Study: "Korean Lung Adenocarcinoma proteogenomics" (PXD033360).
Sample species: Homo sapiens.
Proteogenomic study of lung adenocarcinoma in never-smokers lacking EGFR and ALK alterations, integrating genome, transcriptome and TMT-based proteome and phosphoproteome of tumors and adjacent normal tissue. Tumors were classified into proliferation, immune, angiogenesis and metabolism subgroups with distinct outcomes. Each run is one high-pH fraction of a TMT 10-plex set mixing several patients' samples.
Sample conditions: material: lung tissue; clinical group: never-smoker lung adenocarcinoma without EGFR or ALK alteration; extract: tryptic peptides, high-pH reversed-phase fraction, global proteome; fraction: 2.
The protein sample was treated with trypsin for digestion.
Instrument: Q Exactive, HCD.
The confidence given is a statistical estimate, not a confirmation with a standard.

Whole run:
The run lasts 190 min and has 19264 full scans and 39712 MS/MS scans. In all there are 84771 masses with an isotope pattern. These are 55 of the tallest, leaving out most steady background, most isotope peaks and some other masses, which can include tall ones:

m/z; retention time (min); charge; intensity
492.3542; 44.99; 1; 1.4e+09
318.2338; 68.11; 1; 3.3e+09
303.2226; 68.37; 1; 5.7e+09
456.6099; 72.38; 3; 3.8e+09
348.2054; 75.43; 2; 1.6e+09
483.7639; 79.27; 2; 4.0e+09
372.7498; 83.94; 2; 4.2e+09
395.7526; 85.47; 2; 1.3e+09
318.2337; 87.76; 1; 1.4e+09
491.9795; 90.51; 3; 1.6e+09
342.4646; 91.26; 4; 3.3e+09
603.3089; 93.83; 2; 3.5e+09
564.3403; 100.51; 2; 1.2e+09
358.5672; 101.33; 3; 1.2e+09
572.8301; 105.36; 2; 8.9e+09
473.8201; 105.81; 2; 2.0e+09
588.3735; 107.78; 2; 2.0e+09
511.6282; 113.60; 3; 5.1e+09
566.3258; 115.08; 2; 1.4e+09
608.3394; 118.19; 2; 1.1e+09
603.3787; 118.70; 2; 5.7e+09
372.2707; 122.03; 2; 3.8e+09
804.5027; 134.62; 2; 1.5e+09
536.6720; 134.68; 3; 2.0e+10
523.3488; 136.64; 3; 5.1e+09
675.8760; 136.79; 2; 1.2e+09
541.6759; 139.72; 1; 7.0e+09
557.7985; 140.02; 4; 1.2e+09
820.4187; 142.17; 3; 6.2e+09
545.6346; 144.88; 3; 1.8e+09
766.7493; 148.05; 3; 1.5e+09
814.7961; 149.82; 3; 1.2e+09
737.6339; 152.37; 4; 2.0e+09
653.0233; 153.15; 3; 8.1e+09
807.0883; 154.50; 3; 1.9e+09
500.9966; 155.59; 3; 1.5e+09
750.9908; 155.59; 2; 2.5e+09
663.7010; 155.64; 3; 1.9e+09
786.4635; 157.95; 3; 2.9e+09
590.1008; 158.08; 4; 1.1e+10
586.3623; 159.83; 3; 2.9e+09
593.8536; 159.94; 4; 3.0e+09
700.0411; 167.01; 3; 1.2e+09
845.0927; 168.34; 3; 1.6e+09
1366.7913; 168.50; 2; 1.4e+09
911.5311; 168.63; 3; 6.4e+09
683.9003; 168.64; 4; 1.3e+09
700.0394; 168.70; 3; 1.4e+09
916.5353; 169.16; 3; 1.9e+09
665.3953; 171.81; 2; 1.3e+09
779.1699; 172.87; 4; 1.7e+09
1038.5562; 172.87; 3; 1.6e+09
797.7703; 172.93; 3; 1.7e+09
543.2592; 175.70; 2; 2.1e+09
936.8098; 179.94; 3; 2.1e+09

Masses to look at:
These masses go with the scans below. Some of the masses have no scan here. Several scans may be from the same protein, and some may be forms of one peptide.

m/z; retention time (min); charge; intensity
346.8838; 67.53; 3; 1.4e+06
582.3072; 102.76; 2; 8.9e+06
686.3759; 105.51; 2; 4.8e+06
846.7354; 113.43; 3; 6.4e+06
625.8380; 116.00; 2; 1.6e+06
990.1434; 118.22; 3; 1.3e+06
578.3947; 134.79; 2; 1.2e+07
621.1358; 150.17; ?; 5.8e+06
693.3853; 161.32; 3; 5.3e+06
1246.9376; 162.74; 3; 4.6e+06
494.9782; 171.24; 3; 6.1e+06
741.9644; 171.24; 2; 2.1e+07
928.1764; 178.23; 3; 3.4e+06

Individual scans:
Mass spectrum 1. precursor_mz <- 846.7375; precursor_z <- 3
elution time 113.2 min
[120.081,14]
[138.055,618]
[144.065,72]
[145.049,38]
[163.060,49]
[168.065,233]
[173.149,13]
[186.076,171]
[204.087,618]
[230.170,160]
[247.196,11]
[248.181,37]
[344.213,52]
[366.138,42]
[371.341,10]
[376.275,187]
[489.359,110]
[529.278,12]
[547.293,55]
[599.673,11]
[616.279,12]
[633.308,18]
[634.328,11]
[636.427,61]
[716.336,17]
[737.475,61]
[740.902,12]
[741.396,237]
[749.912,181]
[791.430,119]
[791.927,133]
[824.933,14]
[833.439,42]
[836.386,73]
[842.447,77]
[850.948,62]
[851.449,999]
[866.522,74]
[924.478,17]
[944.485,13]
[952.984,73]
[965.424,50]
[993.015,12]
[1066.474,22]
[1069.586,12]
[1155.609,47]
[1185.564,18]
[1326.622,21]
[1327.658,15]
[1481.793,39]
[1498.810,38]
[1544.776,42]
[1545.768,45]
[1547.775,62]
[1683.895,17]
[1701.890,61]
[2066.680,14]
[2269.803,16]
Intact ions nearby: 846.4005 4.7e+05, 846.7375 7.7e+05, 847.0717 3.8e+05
Sequence: (tmt)-N(HexNAc2Hex3Fuc1)SSDETFLK(tmt) selected as M+1 - 90%
From: Transmembrane glycoprotein NMB (GPNMB, Q14956)
Fragment ions: 851.449 Y1^2+, 138.055 HexNAc fragment oxonium, 204.087 HexNAc oxonium, 168.065 HexNAc-2H2O oxonium, 376.275 y1, 749.912 Y0^2+, 186.076 HexNAc-H2O oxonium, 230.170 intact tag, 489.359 y2, 866.522 y5, 952.984 Y2^2+, 144.065 HexNAc fragment oxonium, 636.427 y3, 737.475 y4, 1701.890 Y1, 344.213 b1, 1155.609 y8, 366.138 HexHexNAc oxonium, 1498.810 Y0, 633.308 b4, 924.478 Y1+Fuc^2+, 120.081 imm F, 616.279 b4-17

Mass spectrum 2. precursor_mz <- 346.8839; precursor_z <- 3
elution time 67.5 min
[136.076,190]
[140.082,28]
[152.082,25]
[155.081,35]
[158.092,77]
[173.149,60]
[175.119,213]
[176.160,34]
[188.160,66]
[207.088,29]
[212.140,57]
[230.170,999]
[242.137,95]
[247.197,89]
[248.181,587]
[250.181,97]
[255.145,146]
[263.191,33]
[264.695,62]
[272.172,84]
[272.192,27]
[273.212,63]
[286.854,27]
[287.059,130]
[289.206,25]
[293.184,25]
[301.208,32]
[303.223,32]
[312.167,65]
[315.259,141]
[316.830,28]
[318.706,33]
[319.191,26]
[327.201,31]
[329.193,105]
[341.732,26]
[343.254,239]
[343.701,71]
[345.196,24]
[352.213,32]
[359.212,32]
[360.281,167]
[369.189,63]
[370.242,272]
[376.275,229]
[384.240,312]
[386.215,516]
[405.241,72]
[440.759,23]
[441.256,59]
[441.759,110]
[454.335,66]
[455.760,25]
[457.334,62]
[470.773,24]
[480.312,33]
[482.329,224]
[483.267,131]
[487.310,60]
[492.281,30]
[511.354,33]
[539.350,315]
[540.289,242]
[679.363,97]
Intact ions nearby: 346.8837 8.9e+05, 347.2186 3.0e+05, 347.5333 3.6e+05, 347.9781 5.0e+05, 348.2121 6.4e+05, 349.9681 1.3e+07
Sequence: (tmt)-LRGPGGPR - 99%
From: Ras GTPase-activating protein-binding protein 1 (G3BP1, Q13283)
Fragment ions: 230.170 intact tag, 386.215 y4, 539.350 b3-17, 384.240 b6^2+, 540.289 y6, 343.254 b1, 482.329 b2-17, 175.119 y1, 255.145 y2-17, 315.259 a1, 483.267 y5, 329.193 y3, 679.363 y7-17, 250.181 b2^2+, 242.137 y5^2+, 272.172 y2, 158.092 y1-17, 312.167 y3-17, 369.189 y4-17, 155.081 int. GP, 318.706 b4-17^2+

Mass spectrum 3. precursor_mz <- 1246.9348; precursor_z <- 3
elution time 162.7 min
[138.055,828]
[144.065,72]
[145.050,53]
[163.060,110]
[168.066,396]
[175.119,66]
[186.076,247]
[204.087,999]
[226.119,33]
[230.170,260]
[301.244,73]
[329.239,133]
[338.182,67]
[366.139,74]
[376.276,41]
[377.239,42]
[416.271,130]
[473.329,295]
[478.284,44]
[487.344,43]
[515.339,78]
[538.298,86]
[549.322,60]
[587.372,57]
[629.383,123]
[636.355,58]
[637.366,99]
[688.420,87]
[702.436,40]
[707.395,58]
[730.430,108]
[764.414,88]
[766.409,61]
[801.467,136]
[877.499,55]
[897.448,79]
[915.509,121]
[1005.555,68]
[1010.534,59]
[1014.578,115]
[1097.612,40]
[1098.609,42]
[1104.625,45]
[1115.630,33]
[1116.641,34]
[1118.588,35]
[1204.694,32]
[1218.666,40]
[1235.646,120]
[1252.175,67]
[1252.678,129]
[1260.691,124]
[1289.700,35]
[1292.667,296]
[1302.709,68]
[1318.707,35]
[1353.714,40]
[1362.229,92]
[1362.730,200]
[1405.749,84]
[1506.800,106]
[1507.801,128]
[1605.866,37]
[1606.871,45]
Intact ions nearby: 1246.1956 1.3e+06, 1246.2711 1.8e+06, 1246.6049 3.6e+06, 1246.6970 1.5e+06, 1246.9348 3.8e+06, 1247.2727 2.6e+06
Sequence: (tmt)-VSVNTAN(HexNAc2Hex5)VTLGPQLMEVTVYR selected as M+2 - 90%
From: Transmembrane glycoprotein NMB (GPNMB, Q14956)
Fragment ions: 204.087 HexNAc oxonium, 138.055 HexNAc fragment oxonium, 168.066 HexNAc-2H2O oxonium, 1292.667 y11, 230.170 intact tag, 186.076 HexNAc-H2O oxonium, 1362.730 Y1^2+ isotope, 801.467 b6, 329.239 b1, 416.271 b2, 1507.801 y13 isotope, 1260.691 Y0^2+, 629.383 b4, 915.509 b7, 1235.646 y10, 1014.578 b8, 730.430 b5, 1506.800 y13, 637.366 y5, 1362.229 Y1^2+, 538.298 y4, 1405.749 y12, 897.448 y7, 515.339 b3, 366.139 HexHexNAc oxonium, 301.244 a1, 144.065 HexNAc fragment oxonium, 338.182 y2, 175.119 y1, 766.409 y6, 1010.534 y8, 1606.871 y14 isotope, 487.344 a3, 1098.609 b9-17, 1097.612 b9-18, 702.436 a5, 1605.866 y14, 1116.641 b9 isotope, 1115.630 b9, 226.119 int. PQ

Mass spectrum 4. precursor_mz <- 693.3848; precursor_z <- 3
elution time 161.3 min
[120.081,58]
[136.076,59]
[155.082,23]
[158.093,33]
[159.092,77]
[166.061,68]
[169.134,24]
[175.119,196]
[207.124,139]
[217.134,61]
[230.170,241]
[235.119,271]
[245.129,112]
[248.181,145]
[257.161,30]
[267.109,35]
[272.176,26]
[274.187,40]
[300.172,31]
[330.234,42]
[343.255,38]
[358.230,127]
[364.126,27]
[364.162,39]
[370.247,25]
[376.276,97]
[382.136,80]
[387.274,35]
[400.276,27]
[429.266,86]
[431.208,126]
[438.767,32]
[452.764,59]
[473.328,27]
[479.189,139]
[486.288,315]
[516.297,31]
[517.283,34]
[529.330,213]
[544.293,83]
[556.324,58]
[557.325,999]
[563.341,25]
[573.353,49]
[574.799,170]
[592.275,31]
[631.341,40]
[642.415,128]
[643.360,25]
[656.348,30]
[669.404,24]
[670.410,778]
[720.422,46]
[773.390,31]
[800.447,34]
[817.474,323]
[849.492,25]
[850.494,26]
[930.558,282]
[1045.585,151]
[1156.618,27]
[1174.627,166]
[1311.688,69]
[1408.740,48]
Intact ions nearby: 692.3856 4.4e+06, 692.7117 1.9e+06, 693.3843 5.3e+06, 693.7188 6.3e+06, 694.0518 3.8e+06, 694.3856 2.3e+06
Sequence: (tmt)-QAGALPHEDLPFWLVR - 99%
From: Lipase maturation factor 2 (LMF2, Q9BU23)
Fragment ions: 557.325 b4, 670.410 b5, 817.474 y6, 486.288 b3, 930.558 y7, 235.119 int. PH, 230.170 intact tag, 529.330 a4, 175.119 y1, 574.799 b9^2+, 1174.627 y9, 1045.585 y8, 207.124 int. PH-28, 479.189 int. PHED, 642.415 a5, 358.230 b1, 431.208 int. PFW, 245.129 int. PF, 429.266 b2, 544.293 int. LPFW, 382.136 int. HED, 159.092 imm W, 1311.688 y10, 217.134 int. PF-28, 452.764 b7^2+, 120.081 imm F, 556.324 y4-17, 573.353 y4, 1408.740 y11, 720.422 y5, 330.234 a1, 631.341 b10^2+, 274.187 y2, 364.162 int. PHE, 267.109 int. HE, 387.274 y3, 800.447 y6-17, 517.283 b8^2+, 158.093 y1-17, 300.172 int. WL, 592.275 int. PHEDL, 257.161 y2-17, 656.348 y10^2+, 364.126 int. HED-18, 1156.618 y9-18, 272.176 int. WL-28, 370.247 y3-17, 643.360 int. PFWLV

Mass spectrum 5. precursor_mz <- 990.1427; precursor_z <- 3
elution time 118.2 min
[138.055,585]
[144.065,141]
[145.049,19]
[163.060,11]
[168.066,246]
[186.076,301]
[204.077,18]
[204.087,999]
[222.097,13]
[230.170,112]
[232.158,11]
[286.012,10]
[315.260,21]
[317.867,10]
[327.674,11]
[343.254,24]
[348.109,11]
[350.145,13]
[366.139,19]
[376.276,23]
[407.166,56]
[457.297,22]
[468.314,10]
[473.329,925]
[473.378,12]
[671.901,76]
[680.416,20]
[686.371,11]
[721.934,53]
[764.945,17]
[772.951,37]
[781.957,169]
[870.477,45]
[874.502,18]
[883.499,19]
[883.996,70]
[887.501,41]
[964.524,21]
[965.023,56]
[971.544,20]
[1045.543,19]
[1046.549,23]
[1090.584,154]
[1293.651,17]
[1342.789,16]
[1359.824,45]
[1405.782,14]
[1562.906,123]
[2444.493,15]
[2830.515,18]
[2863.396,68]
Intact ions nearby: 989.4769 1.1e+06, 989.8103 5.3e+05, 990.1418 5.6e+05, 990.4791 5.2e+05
Sequence: unidentified

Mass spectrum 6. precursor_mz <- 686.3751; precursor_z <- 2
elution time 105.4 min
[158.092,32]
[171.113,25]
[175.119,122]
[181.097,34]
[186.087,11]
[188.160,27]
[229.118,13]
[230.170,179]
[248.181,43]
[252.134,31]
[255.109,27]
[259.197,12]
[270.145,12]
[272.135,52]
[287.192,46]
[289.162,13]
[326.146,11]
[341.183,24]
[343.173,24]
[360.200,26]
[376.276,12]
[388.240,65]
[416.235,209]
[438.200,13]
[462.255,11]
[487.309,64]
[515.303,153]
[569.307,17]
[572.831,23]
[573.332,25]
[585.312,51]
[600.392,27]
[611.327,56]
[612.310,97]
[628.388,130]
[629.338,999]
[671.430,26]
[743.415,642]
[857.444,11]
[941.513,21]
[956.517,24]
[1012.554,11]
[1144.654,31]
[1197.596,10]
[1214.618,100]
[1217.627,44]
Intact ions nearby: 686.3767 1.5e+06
Sequence: (tmt)-GEVLDPTAANR - 99%
From: RUS family member 1 (RUSF1, Q96GQ5)
Fragment ions: 629.338 y6, 743.415 b5, 416.235 b2, 230.170 intact tag, 515.303 b3, 628.388 b4, 175.119 y1, 612.310 y6-17, 388.240 a2, 487.309 a3, 611.327 y6-18, 272.135 y2-17, 287.192 b1, 158.092 y1-17, 252.134 int. PTA-18, 600.392 a4, 360.200 y3, 341.183 int. PTAA, 956.517 y9, 343.173 y3-17, 941.513 b7, 289.162 y2, 229.118 int. EV, 270.145 int. PTA, 259.197 a1, 1012.554 b8, 857.444 y8, 186.087 int. AN

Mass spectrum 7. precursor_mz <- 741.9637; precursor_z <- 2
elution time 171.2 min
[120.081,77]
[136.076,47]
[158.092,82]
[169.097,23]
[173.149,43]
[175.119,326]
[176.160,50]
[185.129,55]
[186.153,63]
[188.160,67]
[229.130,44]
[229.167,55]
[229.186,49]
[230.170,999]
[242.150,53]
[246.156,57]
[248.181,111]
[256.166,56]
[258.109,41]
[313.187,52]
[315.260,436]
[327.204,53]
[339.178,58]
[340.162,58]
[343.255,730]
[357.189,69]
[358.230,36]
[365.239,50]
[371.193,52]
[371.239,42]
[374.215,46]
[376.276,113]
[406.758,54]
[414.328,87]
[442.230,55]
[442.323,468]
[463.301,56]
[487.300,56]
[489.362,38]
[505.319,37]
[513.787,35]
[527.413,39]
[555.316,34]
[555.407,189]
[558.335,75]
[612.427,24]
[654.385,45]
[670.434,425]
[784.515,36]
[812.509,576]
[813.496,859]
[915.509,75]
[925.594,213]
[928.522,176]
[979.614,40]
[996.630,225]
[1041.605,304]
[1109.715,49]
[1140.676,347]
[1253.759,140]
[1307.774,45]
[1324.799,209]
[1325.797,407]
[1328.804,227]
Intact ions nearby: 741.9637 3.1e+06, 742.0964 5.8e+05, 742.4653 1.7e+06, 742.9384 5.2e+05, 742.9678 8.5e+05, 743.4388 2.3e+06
Sequence: (tmt)-LVLDAALALQAR - 99%
From: Alpha-1,3/1,6-mannosyltransferase ALG2 (ALG2, Q9H553)
Fragment ions: 230.170 intact tag, 813.496 y8, 343.255 b1, 812.509 b6, 442.323 b2, 315.260 a1, 670.434 b4, 1140.676 y11, 175.119 y1, 1041.605 y10, 996.630 b8, 925.594 b7, 555.407 b3, 928.522 y9, 414.328 a2, 158.092 y1-17, 558.335 y5, 357.189 y3-17, 246.156 y2, 487.300 y4, 256.166 int. AAL, 185.129 int. AL, 242.150 int. LQ, 327.204 int. AALA, 313.187 int. ALQ, 371.193 int. LDAA, 1109.715 b9, 374.215 y3, 229.130 y2-17, 258.109 int. DAA, 527.413 a3, 784.515 a6

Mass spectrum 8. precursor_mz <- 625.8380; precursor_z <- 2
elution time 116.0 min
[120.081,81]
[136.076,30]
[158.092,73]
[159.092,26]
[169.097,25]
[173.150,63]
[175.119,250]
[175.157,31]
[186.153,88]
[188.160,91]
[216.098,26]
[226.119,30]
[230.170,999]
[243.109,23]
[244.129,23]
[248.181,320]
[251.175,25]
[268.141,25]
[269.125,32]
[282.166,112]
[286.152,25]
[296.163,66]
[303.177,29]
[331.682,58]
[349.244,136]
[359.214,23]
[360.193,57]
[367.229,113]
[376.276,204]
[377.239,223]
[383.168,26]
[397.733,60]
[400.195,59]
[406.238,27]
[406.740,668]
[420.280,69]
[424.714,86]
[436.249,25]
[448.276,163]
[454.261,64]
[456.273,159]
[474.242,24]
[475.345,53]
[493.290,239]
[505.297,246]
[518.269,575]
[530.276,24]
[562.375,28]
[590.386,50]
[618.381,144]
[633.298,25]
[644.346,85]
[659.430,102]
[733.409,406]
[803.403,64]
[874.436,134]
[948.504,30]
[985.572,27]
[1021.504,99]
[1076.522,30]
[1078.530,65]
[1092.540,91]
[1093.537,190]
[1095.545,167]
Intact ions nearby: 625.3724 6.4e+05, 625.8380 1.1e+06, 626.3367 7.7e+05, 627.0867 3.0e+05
Sequence: (tmt)-FAGLDTNQR - 99%
From: Pre-mRNA cleavage complex 2 protein Pcf11 (PCF11, O94913)
Fragment ions: 230.170 intact tag, 518.269 y4, 733.409 b5, 175.119 y1, 505.297 b3, 377.239 b1, 448.276 b2, 618.381 b4, 349.244 a1, 874.436 y8, 120.081 imm F, 158.092 y1-17, 420.280 a2, 803.403 y7, 400.195 y3-17, 590.386 a4, 948.504 b7, 303.177 y2, 286.152 y2-17, 633.298 y5

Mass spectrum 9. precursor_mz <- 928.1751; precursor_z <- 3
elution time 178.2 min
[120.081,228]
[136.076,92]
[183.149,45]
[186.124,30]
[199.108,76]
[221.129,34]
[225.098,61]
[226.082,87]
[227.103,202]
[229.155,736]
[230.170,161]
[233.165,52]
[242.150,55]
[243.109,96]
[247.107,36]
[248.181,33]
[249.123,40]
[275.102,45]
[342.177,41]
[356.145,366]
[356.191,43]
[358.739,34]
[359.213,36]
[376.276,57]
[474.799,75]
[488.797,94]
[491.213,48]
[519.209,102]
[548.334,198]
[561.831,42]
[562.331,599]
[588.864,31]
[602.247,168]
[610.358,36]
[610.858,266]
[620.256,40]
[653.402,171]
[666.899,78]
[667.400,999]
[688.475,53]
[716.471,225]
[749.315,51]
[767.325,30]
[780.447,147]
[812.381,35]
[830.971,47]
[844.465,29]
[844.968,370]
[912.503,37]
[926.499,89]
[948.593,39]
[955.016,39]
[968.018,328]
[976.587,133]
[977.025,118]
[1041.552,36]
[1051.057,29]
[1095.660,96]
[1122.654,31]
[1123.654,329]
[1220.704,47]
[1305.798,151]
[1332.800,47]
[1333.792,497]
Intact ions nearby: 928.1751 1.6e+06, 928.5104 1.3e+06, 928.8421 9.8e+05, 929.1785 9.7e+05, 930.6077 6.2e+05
Sequence: (tmt)-EK(tmt)PYFPIPEEYTFIQNVPL - 99%
From: Heterogeneous nuclear ribonucleoprotein U (HNRNPU, Q00839)
Fragment ions: 667.400 b7^2+, 229.155 y2, 562.331 b5^2+, 1333.792 b7, 844.968 b10^2+, 356.145 int. PEE, 1123.654 b5, 968.018 b12-18^2+, 610.858 b6^2+, 120.081 imm F, 716.471 b2, 227.103 int. PE, 230.170 intact tag, 1305.798 a7, 780.447 b9^2+, 976.587 b4, 977.025 b12^2+, 519.209 int. PEEY, 1095.660 a5, 243.109 int. QN, 488.797 b4^2+, 136.076 imm Y, 926.499 b11^2+, 199.108 int. PE-28, 242.150 int. IQ, 688.475 a2, 1220.704 b6, 356.191 int. IQN, 342.177 int. QNV, 620.256 int. PEEYT, 249.123 int. TF, 948.593 a4, 359.213 b1, 1041.552 b13-18^2+, 358.739 b2^2+, 221.129 int. TF-28, 767.325 int. PEEYTF

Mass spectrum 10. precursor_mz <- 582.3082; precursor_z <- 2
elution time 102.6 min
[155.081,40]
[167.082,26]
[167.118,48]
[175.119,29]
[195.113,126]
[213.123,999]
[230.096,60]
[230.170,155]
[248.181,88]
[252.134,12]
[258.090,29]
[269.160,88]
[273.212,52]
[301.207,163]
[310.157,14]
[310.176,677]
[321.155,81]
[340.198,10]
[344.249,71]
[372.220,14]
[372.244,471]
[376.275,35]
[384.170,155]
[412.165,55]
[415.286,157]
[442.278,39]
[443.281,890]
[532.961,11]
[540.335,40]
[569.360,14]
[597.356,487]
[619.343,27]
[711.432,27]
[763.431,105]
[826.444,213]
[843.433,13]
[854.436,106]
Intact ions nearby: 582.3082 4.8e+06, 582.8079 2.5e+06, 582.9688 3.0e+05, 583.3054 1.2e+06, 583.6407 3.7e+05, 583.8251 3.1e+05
Sequence: (tmt)-AAAPGPC(cam)PPP - 99%
From: Transmembrane glycoprotein NMB (GPNMB, Q14956)
Fragment ions: 213.123 y2, 443.281 b3, 310.176 y3, 597.356 b5, 372.244 b2, 826.444 a7, 301.207 b1, 415.286 a3, 230.170 intact tag, 195.113 y2-18, 854.436 b7, 344.249 a2, 230.096 int. PC(cam)-28, 412.165 int. PGPC(cam), 273.212 a1, 155.081 int. PG, 540.335 b4, 258.090 int. PC(cam), 569.360 a5, 252.134 int. PGP

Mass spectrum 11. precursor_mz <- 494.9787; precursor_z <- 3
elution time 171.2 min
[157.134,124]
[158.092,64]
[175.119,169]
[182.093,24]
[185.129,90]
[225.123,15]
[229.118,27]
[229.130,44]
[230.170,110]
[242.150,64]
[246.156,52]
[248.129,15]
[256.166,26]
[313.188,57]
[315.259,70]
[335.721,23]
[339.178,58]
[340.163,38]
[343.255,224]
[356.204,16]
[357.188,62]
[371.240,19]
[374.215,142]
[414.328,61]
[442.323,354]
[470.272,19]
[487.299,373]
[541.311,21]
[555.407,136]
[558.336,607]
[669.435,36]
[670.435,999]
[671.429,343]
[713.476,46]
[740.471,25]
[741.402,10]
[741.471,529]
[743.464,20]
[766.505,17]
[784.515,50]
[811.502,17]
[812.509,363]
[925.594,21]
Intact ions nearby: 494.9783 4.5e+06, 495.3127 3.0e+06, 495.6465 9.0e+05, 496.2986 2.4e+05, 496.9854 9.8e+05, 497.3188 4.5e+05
Same neutral mass as scan 7, in a different charge state and at about the same time. Shared peaks include that scan's b4, b6, b7, y1, y2, y3, y4 and y5.
Sequence: (tmt)-LVLDAALALQAR - 99%
From: Alpha-1,3/1,6-mannosyltransferase ALG2 (ALG2, Q9H553)
Fragment ions: 670.435 b4, 558.336 y5, 741.471 b5, 487.299 y4, 812.509 b6, 442.323 b2, 343.255 b1, 175.119 y1, 374.215 y3, 555.407 b3, 157.134 int. AL-28, 230.170 intact tag, 185.129 int. AL, 315.259 a1, 158.092 y1-17, 242.150 int. LQ, 357.188 y3-17, 414.328 a2, 313.188 int. ALQ, 246.156 y2, 784.515 a6, 713.476 a5, 229.130 y2-17, 229.118 int. LD, 256.166 int. AAL, 541.311 y5-17, 925.594 b7, 470.272 y4-17, 356.204 y3-18

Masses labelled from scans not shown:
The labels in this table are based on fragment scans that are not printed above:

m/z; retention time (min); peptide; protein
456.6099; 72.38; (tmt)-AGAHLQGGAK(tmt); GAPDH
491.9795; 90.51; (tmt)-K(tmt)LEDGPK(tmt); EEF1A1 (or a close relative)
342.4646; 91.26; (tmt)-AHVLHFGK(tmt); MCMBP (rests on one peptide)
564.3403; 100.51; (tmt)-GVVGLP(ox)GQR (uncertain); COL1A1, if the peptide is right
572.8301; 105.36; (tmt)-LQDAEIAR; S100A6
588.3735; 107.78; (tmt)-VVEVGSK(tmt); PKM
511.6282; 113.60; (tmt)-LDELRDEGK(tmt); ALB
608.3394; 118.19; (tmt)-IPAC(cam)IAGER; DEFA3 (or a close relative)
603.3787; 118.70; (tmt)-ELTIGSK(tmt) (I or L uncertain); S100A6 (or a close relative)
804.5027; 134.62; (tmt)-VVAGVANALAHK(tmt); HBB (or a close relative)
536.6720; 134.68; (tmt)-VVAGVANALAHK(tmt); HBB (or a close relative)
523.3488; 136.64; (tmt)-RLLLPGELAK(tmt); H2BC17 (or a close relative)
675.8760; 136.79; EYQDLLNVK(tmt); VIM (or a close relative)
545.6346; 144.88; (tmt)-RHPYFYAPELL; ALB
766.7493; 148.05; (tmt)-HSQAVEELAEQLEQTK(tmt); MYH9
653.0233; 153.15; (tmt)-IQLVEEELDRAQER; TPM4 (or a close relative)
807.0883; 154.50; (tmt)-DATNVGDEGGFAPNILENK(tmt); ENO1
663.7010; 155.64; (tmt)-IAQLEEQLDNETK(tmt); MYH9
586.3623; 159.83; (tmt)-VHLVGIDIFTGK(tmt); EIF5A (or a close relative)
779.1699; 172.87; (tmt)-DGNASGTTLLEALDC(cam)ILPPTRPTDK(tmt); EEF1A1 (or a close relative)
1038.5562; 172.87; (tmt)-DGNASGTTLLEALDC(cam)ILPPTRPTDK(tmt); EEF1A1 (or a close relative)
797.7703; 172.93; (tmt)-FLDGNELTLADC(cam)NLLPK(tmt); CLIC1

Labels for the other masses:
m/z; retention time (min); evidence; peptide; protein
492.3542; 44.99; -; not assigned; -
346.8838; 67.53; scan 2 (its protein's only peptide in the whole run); (tmt)-LRGPGGPR; G3BP1 (rests on one peptide)
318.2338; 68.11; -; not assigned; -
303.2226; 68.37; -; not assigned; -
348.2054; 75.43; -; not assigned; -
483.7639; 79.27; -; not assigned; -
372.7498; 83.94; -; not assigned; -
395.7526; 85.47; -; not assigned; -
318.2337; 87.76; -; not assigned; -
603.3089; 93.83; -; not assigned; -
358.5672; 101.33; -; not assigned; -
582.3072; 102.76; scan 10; (tmt)-AAAPGPC(cam)PPP; GPNMB
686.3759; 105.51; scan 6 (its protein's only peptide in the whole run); (tmt)-GEVLDPTAANR; RUSF1 (rests on one peptide)
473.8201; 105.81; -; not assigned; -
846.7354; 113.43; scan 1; (tmt)-N(HexNAc2Hex3Fuc1)SSDETFLK(tmt) selected as M+1; GPNMB
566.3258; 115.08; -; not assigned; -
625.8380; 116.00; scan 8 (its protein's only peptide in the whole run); (tmt)-FAGLDTNQR; PCF11 (rests on one peptide)
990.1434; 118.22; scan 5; not assigned; -
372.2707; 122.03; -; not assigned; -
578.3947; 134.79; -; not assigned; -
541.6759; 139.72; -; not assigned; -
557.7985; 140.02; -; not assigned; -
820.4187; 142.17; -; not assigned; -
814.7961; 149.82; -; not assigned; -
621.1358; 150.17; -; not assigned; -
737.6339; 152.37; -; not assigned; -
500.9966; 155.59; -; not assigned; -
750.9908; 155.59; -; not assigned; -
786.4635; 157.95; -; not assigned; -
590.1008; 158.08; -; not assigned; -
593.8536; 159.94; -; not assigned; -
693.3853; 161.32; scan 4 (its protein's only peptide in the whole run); (tmt)-QAGALPHEDLPFWLVR; LMF2 (rests on one peptide)
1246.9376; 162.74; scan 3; (tmt)-VSVNTAN(HexNAc2Hex5)VTLGPQLMEVTVYR selected as M+2; GPNMB
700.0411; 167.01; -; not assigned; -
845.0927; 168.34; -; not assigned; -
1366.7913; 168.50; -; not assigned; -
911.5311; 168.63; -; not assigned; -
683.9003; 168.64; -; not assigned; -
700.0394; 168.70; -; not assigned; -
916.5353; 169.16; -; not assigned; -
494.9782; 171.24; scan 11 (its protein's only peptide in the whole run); (tmt)-LVLDAALALQAR; ALG2 (rests on one peptide)
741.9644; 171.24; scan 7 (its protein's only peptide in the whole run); (tmt)-LVLDAALALQAR; ALG2 (rests on one peptide)
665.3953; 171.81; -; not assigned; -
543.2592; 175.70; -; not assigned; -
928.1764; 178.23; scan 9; (tmt)-EK(tmt)PYFPIPEEYTFIQNVPL; HNRNPU
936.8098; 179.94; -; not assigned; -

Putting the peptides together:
- Scans 1, 3 and 10: 3 peptides of Transmembrane glycoprotein NMB (GPNMB, Q14956). These scans cover residues 194-214, 249-257 and 317-326 of its 572 residues.